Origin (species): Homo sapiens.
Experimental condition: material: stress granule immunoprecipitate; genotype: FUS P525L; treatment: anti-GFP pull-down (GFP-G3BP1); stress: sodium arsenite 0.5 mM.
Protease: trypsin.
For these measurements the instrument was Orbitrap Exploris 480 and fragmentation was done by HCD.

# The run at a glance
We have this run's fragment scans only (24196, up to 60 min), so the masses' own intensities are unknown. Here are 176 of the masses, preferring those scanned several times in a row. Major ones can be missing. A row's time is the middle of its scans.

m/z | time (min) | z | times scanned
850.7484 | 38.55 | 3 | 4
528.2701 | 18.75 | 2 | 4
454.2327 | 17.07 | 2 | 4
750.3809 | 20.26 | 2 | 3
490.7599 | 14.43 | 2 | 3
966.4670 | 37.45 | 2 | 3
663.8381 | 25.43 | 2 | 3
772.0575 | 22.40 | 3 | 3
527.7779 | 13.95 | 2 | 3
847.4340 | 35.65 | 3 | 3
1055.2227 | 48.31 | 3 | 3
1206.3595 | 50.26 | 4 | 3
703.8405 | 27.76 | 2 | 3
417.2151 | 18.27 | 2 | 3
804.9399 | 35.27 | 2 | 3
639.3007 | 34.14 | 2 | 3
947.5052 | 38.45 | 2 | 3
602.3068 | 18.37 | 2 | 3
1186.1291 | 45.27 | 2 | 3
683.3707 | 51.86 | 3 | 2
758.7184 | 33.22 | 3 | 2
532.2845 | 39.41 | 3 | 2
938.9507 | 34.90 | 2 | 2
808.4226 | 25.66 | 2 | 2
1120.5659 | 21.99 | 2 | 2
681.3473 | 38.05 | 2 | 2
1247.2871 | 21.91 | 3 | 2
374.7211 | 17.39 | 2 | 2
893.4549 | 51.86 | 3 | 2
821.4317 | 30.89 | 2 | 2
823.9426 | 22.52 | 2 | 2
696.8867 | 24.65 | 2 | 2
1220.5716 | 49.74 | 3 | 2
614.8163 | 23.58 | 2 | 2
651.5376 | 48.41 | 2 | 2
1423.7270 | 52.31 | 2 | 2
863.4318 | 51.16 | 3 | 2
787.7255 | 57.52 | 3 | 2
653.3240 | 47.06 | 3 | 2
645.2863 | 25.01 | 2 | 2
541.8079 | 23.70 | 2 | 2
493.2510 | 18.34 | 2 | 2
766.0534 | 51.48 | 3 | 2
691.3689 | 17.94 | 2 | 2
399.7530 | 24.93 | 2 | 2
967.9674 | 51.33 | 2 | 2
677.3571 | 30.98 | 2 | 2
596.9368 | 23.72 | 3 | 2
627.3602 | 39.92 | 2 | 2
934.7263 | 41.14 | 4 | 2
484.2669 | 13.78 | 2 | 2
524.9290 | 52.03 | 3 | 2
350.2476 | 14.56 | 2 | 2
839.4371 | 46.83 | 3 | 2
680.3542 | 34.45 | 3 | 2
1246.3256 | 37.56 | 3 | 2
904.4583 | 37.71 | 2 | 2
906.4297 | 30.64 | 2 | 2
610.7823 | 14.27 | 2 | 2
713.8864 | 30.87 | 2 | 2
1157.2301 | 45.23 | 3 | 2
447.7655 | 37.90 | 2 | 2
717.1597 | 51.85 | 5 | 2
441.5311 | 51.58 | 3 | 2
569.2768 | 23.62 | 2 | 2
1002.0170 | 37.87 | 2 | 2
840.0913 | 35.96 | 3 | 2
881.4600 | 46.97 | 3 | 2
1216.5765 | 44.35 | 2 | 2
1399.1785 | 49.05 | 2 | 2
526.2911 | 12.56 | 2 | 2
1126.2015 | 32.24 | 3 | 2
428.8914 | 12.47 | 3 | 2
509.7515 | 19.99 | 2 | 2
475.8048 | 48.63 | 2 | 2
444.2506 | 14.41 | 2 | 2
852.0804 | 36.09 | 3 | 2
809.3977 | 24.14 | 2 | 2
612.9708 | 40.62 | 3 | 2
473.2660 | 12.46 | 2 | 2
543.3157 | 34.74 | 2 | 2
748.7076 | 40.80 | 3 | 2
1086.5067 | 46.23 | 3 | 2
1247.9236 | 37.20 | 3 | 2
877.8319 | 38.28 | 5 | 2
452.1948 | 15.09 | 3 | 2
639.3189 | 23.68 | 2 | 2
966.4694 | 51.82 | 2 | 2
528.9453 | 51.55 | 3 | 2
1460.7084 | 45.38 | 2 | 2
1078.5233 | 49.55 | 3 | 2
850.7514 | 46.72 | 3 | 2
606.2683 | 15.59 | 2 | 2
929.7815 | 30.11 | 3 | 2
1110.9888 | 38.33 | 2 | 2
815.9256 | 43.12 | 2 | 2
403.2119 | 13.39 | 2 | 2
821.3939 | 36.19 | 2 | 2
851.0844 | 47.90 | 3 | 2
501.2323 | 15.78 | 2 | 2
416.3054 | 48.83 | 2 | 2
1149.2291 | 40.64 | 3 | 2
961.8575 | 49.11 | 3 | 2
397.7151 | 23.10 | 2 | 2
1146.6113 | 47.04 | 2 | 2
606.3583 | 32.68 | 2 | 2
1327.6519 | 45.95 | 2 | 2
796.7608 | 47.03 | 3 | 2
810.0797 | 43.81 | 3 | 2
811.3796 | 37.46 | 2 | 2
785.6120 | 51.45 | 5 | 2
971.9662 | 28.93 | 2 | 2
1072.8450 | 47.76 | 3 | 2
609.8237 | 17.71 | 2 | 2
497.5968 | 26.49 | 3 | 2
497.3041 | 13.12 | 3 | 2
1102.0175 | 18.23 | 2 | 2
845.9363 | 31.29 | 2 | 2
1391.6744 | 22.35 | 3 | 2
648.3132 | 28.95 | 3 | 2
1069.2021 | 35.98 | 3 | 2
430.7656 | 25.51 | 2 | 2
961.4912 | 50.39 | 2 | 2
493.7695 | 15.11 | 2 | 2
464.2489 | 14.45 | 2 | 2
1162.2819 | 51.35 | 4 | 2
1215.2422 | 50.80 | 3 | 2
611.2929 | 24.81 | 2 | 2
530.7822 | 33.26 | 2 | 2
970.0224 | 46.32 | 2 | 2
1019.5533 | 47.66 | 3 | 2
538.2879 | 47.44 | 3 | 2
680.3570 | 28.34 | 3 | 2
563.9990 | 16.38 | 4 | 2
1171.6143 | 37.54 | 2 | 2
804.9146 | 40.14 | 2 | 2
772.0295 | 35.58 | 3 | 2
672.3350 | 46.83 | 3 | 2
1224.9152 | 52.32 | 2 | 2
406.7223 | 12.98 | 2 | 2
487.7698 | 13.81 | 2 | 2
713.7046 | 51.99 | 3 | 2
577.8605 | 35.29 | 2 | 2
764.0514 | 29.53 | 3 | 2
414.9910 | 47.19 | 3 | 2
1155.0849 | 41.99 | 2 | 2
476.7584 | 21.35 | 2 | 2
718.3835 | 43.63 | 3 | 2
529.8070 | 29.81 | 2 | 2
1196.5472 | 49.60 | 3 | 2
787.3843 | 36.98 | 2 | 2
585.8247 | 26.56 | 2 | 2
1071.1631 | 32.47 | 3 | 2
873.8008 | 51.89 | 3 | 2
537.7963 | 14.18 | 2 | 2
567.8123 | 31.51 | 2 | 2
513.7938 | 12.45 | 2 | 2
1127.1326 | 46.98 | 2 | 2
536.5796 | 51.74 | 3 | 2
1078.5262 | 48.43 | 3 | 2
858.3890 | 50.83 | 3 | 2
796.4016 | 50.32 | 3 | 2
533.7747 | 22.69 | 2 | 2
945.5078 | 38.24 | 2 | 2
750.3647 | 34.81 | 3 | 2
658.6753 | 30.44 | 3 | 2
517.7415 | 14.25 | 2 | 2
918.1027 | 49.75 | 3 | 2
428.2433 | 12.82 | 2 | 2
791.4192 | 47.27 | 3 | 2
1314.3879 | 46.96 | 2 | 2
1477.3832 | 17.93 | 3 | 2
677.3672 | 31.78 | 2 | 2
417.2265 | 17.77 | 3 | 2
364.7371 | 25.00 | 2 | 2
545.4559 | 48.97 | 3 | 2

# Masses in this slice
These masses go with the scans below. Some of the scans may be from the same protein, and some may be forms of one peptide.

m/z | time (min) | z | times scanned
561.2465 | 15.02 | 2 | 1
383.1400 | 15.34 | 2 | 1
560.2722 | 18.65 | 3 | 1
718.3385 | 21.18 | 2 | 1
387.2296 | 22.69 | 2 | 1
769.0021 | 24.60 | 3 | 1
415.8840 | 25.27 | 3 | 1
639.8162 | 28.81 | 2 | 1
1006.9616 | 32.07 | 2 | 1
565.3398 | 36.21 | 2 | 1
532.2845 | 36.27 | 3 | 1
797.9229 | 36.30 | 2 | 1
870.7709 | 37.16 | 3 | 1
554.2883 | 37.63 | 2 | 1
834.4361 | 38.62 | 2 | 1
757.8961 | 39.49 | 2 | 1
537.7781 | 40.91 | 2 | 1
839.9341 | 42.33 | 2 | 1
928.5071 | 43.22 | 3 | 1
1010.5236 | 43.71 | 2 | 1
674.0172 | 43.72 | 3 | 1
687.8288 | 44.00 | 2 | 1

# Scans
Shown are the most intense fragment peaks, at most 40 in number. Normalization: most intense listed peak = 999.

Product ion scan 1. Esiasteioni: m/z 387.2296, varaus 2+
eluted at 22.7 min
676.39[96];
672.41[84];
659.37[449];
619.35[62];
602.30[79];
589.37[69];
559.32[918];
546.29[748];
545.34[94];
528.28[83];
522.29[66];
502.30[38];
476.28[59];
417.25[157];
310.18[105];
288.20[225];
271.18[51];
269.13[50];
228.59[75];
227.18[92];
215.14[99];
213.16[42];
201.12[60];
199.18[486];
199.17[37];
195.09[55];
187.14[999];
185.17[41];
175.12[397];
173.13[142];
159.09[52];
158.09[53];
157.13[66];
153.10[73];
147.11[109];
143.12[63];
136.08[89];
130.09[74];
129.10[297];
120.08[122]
Shortlist:
#1 TLGDLVR (65%)
#2 other (35%)
Fragment assignments:
mz,ion
158.09,y(1)-NH3
175.12,y(1)
187.14,a(2)
215.14,b(2)
502.30,y(4)
559.32,y(5)
672.41,y(6)

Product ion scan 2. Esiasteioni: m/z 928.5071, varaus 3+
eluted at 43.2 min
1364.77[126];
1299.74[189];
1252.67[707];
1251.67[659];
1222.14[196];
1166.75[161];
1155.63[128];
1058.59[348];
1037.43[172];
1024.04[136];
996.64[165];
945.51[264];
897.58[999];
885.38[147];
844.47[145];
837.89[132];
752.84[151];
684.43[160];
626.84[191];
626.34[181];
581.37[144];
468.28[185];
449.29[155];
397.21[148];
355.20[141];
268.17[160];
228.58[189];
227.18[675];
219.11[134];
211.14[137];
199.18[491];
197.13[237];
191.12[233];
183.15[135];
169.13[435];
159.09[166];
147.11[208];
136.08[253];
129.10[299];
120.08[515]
Shortlist:
#1 AFSEADMERPLQELGLVPSAVLIVAK (90%)
Fragment assignments:
mz,ion
120.08,imm. F
129.10,y(1)-H2O
147.11,y(1)
191.12,a(2)
219.11,b(2)
355.20,int VPSA
449.29,y(9)²⁺
468.28,int PSAVL
581.37,int PSAVLI
752.84,b(13)²⁺
837.89,b(15)²⁺
897.58,y(9)
996.64,y(10)
1037.43,b(9)
1166.75,y(12)

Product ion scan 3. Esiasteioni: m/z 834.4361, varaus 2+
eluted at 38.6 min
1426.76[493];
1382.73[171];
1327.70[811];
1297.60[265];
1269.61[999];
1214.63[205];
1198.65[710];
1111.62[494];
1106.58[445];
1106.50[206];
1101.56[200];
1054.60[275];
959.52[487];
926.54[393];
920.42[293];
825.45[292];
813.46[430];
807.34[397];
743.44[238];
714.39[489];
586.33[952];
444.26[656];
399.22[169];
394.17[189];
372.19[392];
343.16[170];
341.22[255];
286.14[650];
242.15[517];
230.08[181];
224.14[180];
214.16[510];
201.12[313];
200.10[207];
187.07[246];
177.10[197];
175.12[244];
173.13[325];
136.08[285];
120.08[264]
Shortlist:
#1 DAVLYFSESLVPTAR (99%)
Fragment assignments:
mz,ion
120.08,imm. F
136.08,imm. Y
175.12,y(1)
187.07,b(2)
286.14,b(3)
399.22,b(4)
444.26,y(4)
743.44,y(7)
959.52,y(9)
1106.58,y(10)
1382.73,y(12)

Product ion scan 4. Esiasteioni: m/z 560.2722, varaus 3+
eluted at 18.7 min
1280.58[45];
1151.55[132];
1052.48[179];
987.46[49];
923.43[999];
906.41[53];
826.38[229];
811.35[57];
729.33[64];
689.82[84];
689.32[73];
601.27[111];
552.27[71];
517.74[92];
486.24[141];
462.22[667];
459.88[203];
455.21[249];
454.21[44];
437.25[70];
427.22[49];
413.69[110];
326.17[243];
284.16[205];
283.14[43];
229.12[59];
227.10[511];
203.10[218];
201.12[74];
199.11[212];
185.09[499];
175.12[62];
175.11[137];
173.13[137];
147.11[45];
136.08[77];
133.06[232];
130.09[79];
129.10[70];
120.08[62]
Shortlist:
#1 TTVPEVEPPQDSHSR (99%)
Fragment assignments:
mz,ion
173.13,int TV-CO
175.11,a(2)
175.12,y(1)
185.09,b(2)-H2O
199.11,int PE-CO
201.12,int TV
203.10,b(2)
227.10,int PE
229.12,int EV
284.16,b(3)-H2O
326.17,int VPE
413.69,y(7)²⁺
427.22,int TVPE
455.21,int PEVE
459.88,y(12)³⁺
462.22,y(8)²⁺
486.24,y(4)
517.74,y(9)-H2O²⁺
552.27,int PEVEP
601.27,y(5)
689.32,y(12)²⁺
689.82,y(12)²⁺+i
729.33,y(6)
826.38,y(7)
906.41,y(8)-NH3
923.43,y(8)
1052.48,y(9)
1151.55,y(10)

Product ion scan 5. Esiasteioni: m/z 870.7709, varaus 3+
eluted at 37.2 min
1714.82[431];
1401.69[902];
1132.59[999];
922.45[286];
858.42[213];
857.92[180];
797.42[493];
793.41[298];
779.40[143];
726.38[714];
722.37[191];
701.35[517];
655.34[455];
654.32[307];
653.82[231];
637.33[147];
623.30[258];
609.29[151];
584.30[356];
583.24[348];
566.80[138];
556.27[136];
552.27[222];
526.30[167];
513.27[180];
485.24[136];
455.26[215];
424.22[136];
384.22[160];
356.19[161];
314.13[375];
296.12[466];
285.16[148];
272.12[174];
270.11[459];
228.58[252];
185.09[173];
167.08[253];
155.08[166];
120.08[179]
Shortlist:
#1 EAAVAAAAAAVPSEPGDPLEAVAFEEK (99%)
Fragment assignments:
mz,ion
120.08,imm. F
155.08,int PG
167.08,int PS-H2O
185.09,int PS
270.11,int PGD
272.12,b(3)
285.16,int AAAA
296.12,int PSE-H2O
314.13,int PSE
424.22,b(5)-H2O
513.27,b(6)
552.27,y(4)
566.80,y(10)²⁺
583.24,int PSEPGD
584.30,b(7)
609.29,int PGDPLE
623.30,y(5)
637.33,b(8)-H2O
655.34,b(8)
701.35,y(13)²⁺
722.37,y(6)
726.38,b(9)
779.40,b(10)-H2O
793.41,y(7)
797.42,b(10)
857.92,y(16)²⁺
858.42,y(16)²⁺+i
922.45,y(8)
1132.59,y(10)
1401.69,y(13)
1714.82,y(16)

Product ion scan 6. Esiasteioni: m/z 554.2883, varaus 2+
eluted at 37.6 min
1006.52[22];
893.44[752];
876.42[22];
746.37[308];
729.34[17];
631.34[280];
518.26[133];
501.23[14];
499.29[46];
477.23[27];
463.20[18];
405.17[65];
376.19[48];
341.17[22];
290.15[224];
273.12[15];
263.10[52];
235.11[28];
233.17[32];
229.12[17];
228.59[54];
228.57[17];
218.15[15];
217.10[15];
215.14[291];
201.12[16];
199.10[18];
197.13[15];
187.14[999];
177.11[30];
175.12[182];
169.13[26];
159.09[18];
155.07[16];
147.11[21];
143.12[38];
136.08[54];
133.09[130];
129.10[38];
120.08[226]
Shortlist:
#1 TLFDILDDR (99%)
Fragment assignments:
mz,ion
120.08,imm. F
175.12,y(1)
187.14,a(2)
197.13,b(2)-H2O
201.12,int DI-CO
215.14,b(2)
229.12,int DI
235.11,int FD-CO
263.10,int FD
273.12,y(2)-NH3
290.15,y(2)
376.19,int LFD
405.17,y(3)
477.23,b(4)
501.23,y(4)-NH3
518.26,y(4)
631.34,y(5)
729.34,y(6)-NH3
746.37,y(6)
893.44,y(7)
1006.52,y(8)

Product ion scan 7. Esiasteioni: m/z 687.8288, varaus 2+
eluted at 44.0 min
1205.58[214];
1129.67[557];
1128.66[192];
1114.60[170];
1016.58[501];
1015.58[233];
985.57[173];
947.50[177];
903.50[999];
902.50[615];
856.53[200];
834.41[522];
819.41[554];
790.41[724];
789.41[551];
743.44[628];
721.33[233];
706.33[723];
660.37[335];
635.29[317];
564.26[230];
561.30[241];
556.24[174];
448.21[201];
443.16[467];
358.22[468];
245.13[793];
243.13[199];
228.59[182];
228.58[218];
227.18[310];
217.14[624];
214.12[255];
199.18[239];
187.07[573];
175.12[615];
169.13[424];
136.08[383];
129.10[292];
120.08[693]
Shortlist:
#1 C[Pyro-carbamidomethyl]LGELLAAAC[Carbamidomethyl]ASR (70%)
#2 other (30%)
Fragment assignments:
mz,ion
175.12,y(1)
443.16,b(4)
556.24,b(5)
564.26,y(5)
635.29,y(6)
706.33,y(7)
819.41,y(8)

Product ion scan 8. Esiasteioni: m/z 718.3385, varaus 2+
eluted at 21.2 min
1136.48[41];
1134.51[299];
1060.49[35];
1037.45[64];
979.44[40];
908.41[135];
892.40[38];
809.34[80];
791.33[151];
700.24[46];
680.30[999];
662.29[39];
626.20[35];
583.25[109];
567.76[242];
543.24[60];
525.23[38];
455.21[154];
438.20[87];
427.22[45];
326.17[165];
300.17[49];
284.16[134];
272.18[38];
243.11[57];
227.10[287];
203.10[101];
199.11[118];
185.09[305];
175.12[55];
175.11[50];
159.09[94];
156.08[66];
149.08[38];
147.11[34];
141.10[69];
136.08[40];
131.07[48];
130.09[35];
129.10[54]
Compared with scan 4, this peptide measures about 243.13 Da lighter. The peaks in common include scan 4's b(2). Moved by the same mass: scan 4's y(4) to 243.11 (y(2) here), y(7) to 583.25 (y(5) here), y(8) to 680.30 (y(6) here), y(9) to 809.34 (y(7) here), y(10) to 908.41 (y(8) here).
Shortlist:
#1 TTVPEVEPPQDSH (99%)
Fragment assignments:
mz,ion
156.08,y(1)
175.11,a(2)
185.09,b(2)-H2O
199.11,int PE-CO
203.10,b(2)
227.10,int PE
243.11,y(2)
284.16,b(3)-H2O
326.17,int VPE
427.22,int TVPE
438.20,int PPQD
455.21,int PEVE
525.23,int PPQDS
567.76,y(10)²⁺
583.25,y(5)
662.29,y(6)-H2O
680.30,y(6)
791.33,y(7)-H2O
809.34,y(7)
908.41,y(8)
1037.45,y(9)
1134.51,y(10)

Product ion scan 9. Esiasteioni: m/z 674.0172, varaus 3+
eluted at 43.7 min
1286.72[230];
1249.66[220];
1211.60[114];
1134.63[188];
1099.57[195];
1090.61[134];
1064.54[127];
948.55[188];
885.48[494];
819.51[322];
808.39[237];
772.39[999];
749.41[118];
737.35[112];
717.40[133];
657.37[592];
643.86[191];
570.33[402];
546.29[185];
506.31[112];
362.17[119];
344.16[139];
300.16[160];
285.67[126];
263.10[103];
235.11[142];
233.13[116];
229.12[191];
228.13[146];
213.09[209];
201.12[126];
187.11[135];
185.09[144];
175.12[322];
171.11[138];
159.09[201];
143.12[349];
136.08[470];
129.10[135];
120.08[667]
Shortlist:
#1 FDPYTLAIDVLDSPQAVR (99%)
Fragment assignments:
mz,ion
120.08,imm. F
136.08,imm. Y
143.12,int AV-CO
171.11,int AV
175.12,y(1)
185.09,int SP
201.12,int ID-CO
213.09,int DP
229.12,int ID
235.11,a(2)
263.10,b(2)
285.67,y(5)²⁺
300.16,int AID
344.16,int PYT-H2O
362.17,int PYT
546.29,int PYTLA
570.33,y(5)
657.37,y(6)
737.35,b(6)
749.41,y(14)²⁺
772.39,y(7)
808.39,b(7)
885.48,y(8)
1099.57,y(10)

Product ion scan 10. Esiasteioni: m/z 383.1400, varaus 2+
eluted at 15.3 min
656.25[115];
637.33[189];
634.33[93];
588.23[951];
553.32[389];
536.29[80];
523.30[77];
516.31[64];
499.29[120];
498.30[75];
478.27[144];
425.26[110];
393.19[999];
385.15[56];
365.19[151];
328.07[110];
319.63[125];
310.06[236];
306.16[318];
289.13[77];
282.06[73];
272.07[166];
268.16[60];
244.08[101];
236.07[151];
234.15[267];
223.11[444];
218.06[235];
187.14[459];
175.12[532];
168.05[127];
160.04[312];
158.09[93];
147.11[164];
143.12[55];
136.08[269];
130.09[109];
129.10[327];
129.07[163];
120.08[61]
Shortlist: unassigned

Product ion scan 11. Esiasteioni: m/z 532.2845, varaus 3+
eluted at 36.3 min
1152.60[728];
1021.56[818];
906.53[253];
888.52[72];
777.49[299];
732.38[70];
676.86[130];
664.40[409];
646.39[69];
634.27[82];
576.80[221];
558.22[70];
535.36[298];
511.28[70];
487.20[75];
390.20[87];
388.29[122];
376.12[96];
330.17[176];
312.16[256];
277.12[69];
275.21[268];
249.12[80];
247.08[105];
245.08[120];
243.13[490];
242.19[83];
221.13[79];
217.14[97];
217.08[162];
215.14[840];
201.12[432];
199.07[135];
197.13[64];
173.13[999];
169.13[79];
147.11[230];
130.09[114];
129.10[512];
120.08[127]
Shortlist:
#1 IESLMDEIEFLKK (99%)
Fragment assignments:
mz,ion
120.08,imm. F
129.10,y(1)-H2O
130.09,y(1)-NH3
147.11,y(1)
173.13,int SL-CO
199.07,int ES-H2O
201.12,int SL
215.14,a(2)
217.08,int ES
242.19,int LK
243.13,b(2)
245.08,int DE
247.08,int MD
249.12,int EF-CO
275.21,y(2)
277.12,int EF
312.16,b(3)-H2O
330.17,b(3)
376.12,int MDE
388.29,y(3)
390.20,int IEF
487.20,int DEIE
511.28,y(8)²⁺
535.36,y(4)
576.80,y(9)²⁺
646.39,y(5)-H2O
664.40,y(5)
676.86,y(11)²⁺
732.38,y(12)-H2O²⁺
777.49,y(6)
888.52,y(7)-H2O
906.53,y(7)
1021.56,y(8)
1152.60,y(9)

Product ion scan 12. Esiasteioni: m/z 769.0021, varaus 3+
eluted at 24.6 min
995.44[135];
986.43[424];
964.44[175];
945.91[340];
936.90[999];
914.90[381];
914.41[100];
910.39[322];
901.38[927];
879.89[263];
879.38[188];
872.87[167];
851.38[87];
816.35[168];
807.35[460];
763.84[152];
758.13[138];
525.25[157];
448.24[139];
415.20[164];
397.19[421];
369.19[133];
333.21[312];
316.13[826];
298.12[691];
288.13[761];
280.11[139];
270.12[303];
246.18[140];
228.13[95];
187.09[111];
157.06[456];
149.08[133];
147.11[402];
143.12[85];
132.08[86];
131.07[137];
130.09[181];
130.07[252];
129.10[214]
Shortlist: none found

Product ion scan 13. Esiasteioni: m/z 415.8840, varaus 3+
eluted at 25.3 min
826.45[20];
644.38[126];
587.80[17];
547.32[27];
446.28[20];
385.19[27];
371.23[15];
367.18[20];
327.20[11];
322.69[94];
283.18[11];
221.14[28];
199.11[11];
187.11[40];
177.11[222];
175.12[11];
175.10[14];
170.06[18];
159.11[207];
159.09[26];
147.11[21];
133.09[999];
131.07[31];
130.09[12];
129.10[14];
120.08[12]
Shortlist:
#1 AGGPHLEYFVR (90%)
Fragment assignments:
mz,ion
120.08,imm. F
175.12,y(1)
587.80,y(10)²⁺
826.45,y(6)

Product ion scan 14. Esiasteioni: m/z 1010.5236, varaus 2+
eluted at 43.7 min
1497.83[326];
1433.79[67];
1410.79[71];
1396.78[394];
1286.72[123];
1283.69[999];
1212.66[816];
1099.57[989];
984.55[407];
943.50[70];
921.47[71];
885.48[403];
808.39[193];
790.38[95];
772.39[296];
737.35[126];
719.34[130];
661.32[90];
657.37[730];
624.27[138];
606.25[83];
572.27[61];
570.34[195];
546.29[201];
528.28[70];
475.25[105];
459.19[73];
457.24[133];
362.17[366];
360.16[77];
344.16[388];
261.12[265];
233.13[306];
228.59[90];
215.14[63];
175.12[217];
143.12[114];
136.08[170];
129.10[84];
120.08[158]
The same neutral mass as scan 9, at another charge and at about the same time. Recurring here: that scan's b(6), b(7), y(1), y(5), y(6), y(7), y(8) and y(10).
Shortlist:
#1 FDPYTLAIDVLDSPQAVR (99%)
Fragment assignments:
mz,ion
120.08,imm. F
136.08,imm. Y
175.12,y(1)
215.14,int TL
233.13,int PY-CO
261.12,int PY
344.16,int PYT-H2O
360.16,b(3)
362.17,int PYT
475.25,int PYTL
546.29,int PYTLA
570.34,y(5)
606.25,b(5)-H2O
624.27,b(5)
657.37,y(6)
719.34,b(6)-H2O
737.35,b(6)
772.39,y(7)
790.38,b(7)-H2O
808.39,b(7)
885.48,y(8)
921.47,b(8)
984.55,y(9)
1099.57,y(10)
1212.66,y(11)
1283.69,y(12)
1396.78,y(13)
1497.83,y(14)

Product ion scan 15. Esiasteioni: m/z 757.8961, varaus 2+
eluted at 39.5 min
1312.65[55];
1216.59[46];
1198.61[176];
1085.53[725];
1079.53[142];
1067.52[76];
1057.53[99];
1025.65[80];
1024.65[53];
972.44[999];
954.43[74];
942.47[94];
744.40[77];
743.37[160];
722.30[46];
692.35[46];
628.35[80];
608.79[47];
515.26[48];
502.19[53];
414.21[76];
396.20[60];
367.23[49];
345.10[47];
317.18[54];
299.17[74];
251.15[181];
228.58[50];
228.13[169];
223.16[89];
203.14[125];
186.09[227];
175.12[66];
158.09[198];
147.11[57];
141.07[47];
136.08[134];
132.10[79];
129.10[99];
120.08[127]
Shortlist: no reliable match

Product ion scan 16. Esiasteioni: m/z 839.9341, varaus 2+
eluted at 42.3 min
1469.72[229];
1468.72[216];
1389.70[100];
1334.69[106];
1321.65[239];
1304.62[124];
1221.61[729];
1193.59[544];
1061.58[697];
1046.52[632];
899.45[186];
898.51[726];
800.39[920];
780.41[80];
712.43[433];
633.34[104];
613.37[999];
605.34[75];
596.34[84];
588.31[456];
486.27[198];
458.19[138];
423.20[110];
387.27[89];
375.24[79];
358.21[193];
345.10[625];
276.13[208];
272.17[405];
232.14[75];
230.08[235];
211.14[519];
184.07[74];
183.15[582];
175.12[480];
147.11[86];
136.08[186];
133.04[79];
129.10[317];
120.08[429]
Shortlist:
#1 PLFQFFVPDALNDR (99%)
Fragment assignments:
mz,ion
120.08,imm. F
175.12,y(1)
183.15,a(2)
211.14,b(2)
230.08,int ND
276.13,int FQ
358.21,b(3)
423.20,int FQF
486.27,b(4)
588.31,y(5)
605.34,a(5)
633.34,b(5)
780.41,b(6)
800.39,y(7)
899.45,y(8)
1046.52,y(9)
1193.59,y(10)
1304.62,y(11)-NH3
1321.65,y(11)
1468.72,y(12)
1469.72,y(12)+i

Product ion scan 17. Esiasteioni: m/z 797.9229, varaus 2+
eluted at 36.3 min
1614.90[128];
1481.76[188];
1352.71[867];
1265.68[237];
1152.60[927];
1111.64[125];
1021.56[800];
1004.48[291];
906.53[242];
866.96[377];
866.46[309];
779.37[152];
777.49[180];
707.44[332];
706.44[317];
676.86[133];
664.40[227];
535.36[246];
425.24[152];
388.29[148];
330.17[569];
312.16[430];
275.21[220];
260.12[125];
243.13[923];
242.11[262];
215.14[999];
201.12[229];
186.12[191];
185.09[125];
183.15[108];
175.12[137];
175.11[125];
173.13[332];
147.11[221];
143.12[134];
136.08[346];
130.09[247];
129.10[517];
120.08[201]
Same neutral mass as scan 11, in a different charge state and at about the same time. Recurring here: scan 11's y(3), y(4), y(5), y(6), y(7), y(8), y(9) and y(11)²⁺.
Shortlist:
#1 IESLMDEIEFLKK (99%)
Fragment assignments:
mz,ion
120.08,imm. F
129.10,y(1)-H2O
130.09,y(1)-NH3
147.11,y(1)
173.13,int SL-CO
201.12,int SL
215.14,a(2)
243.13,b(2)
275.21,y(2)
312.16,b(3)-H2O
330.17,b(3)
388.29,y(3)
425.24,b(4)-H2O
535.36,y(4)
664.40,y(5)
676.86,y(11)²⁺
777.49,y(6)
906.53,y(7)
1021.56,y(8)
1152.60,y(9)
1265.68,y(10)
1352.71,y(11)
1481.76,y(12)

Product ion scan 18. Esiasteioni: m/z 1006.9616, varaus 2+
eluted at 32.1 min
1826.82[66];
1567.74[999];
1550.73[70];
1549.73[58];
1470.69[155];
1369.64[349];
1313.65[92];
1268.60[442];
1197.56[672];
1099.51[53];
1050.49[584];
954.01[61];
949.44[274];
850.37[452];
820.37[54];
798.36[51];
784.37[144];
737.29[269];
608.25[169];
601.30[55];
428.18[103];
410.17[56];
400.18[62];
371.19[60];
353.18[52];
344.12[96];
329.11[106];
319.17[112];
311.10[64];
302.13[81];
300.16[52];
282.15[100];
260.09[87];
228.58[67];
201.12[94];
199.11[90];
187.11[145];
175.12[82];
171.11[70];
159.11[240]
Shortlist:
#1 SVDGSPTTAFTVLEC[Carbamidomethyl]EGSR (99%)
Fragment assignments:
mz,ion
159.11,a(2)
171.11,int PT-CO
175.12,y(1)
187.11,b(2)
199.11,int PT
201.12,int TV
260.09,int DGS
282.15,int PTT-H2O
300.16,int PTT
302.13,b(3)
319.17,y(3)
371.19,int PTTA
428.18,b(5)-H2O
608.25,y(5)
737.29,y(6)
784.37,y(14)²⁺
798.36,b(9)-H2O
850.37,y(7)
949.44,y(8)
1050.49,y(9)
1197.56,y(10)
1268.60,y(11)
1369.64,y(12)
1470.69,y(13)
1549.73,y(14)-H2O
1550.73,y(14)-NH3
1567.74,y(14)
1826.82,y(17)

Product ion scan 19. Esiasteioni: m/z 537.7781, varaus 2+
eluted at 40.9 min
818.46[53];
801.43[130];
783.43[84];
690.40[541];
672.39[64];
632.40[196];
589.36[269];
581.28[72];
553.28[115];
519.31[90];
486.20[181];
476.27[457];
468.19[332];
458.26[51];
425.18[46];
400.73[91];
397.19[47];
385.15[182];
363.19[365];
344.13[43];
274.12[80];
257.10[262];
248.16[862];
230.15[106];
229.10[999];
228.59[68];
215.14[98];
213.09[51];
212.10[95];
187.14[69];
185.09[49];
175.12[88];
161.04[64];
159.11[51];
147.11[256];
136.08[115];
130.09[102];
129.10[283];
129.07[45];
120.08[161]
Shortlist:
#1 C[Carbamidomethyl]LQ[Ammonia-loss]TLLDTK (75%)
#2 other (25%)
Fragment assignments:
mz,ion
129.10,y(1)-H2O
130.09,y(1)-NH3
147.11,y(1)
185.09,int Q[Ammonia-loss]T-CO
187.14,int TL-CO
213.09,int Q[Ammonia-loss]T
215.14,int TL
230.15,y(2)-H2O
248.16,y(2)
274.12,b(2)
363.19,y(3)
385.15,b(3)
458.26,y(4)-H2O
468.19,b(4)-H2O
476.27,y(4)
486.20,b(4)
581.28,b(5)-H2O
589.36,y(5)
672.39,y(6)-H2O
690.40,y(6)
783.43,y(7)-H2O
801.43,y(7)

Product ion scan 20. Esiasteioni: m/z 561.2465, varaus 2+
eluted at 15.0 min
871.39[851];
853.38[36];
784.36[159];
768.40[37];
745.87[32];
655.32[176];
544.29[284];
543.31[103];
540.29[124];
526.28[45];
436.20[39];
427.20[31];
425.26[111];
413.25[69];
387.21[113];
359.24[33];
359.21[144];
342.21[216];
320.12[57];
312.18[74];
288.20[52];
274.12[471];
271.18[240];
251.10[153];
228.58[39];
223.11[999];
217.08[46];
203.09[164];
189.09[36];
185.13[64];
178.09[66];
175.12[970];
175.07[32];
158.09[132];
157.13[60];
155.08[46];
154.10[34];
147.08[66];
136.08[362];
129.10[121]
Shortlist:
#1 SYSEDDIHR (99%)
Fragment assignments:
mz,ion
136.08,imm. Y
158.09,y(1)-NH3
175.12,y(1)
189.09,int SE-CO
217.08,int SE
223.11,a(2)
251.10,b(2)
312.18,y(2)
320.12,b(3)-H2O
425.26,y(3)
427.20,y(7)-H2O²⁺
436.20,y(7)²⁺
540.29,y(4)
655.32,y(5)
784.36,y(6)
853.38,y(7)-H2O
871.39,y(7)

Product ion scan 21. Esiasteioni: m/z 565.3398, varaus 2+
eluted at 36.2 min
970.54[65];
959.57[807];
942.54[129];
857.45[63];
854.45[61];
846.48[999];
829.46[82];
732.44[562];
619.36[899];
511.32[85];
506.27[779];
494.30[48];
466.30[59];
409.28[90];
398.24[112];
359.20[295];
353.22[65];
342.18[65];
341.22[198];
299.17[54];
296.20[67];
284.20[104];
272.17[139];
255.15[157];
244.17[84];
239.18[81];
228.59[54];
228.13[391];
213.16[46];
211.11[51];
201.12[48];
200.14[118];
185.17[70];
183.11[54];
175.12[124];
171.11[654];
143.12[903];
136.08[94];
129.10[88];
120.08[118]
Shortlist:
#1 AVLNLLFSPR (99%)
Fragment assignments:
mz,ion
120.08,imm. F
143.12,a(2)
171.11,b(2)
175.12,y(1)
185.17,int VL-CO
200.14,int LN-CO
213.16,int VL
228.13,int LN
255.15,y(2)-NH3
272.17,y(2)
284.20,b(3)
341.22,int LNL
342.18,y(3)-NH3
359.20,y(3)
398.24,b(4)
494.30,b(5)-NH3
506.27,y(4)
511.32,b(5)
619.36,y(5)
732.44,y(6)
829.46,y(7)-NH3
846.48,y(7)
942.54,y(8)-NH3
959.57,y(8)

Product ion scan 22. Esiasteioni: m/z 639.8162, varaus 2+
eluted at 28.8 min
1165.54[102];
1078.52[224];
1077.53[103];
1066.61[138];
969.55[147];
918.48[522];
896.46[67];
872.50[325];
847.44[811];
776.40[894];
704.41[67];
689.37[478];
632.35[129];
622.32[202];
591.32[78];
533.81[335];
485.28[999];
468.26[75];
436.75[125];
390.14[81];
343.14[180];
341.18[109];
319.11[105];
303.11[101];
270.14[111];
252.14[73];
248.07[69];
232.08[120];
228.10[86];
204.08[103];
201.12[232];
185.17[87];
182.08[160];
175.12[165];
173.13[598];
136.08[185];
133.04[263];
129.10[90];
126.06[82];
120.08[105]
Shortlist: unidentified

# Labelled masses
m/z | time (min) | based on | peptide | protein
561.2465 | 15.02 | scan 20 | SYSEDDIHR | YTHDF1 (or a close relative)
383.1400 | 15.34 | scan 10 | unassigned | -
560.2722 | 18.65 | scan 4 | TTVPEVEPPQDSHSR | PRPH
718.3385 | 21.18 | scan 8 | TTVPEVEPPQDSH | PRPH
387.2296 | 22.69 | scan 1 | TLGDLVR (uncertain) | GCN1, if the peptide is right
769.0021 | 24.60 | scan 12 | unassigned | -
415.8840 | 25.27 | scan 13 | AGGPHLEYFVR | TH
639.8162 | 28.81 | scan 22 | unassigned | -
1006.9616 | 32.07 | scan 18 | SVDGSPTTAFTVLEC[Carbamidomethyl]EGSR | SHKBP1
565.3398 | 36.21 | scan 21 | AVLNLLFSPR | TH
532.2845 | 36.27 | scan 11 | IESLMDEIEFLKK | PRPH
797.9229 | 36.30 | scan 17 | IESLMDEIEFLKK | PRPH
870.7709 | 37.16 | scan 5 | EAAVAAAAAAVPSEPGDPLEAVAFEEK | TH
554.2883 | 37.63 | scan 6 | TLFDILDDR | SAPCD2
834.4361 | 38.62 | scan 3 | DAVLYFSESLVPTAR | GCN1
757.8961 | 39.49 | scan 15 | unassigned | -
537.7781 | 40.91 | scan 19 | C[Carbamidomethyl]LQ[Ammonia-loss]TLLDTK (uncertain) | GCN1, if the peptide is right
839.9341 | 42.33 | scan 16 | PLFQFFVPDALNDR | GCN1
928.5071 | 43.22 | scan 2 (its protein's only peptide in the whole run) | AFSEADMERPLQELGLVPSAVLIVAK | UBXN1 (rests on one peptide)
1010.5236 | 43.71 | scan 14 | FDPYTLAIDVLDSPQAVR | TH
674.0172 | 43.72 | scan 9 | FDPYTLAIDVLDSPQAVR | TH
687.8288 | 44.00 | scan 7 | C[Pyro-carbamidomethyl]LGELLAAAC[Carbamidomethyl]ASR (uncertain) | SAPCD2, if the peptide is right

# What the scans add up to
- Scans 3 and 16: 2 peptides of Stalled ribosome sensor GCN1 (GCN1, Q92616). These scans cover residues 1255-1268 and 1997-2011 of its 2671 residues. Scans 1 and 19 may belong here too.
- Scans 4, 8, 11 and 17: 3 peptides of Peripherin (PRPH, P41219). These scans cover residues 218-230 and 421-435 of its 470 residues.
- Scans 5, 9, 13, 14 and 21: 4 peptides of Tyrosine 3-monooxygenase (TH, P07101). These scans cover residues 81-107, 111-120, 154-164 and 490-507 of its 528 residues.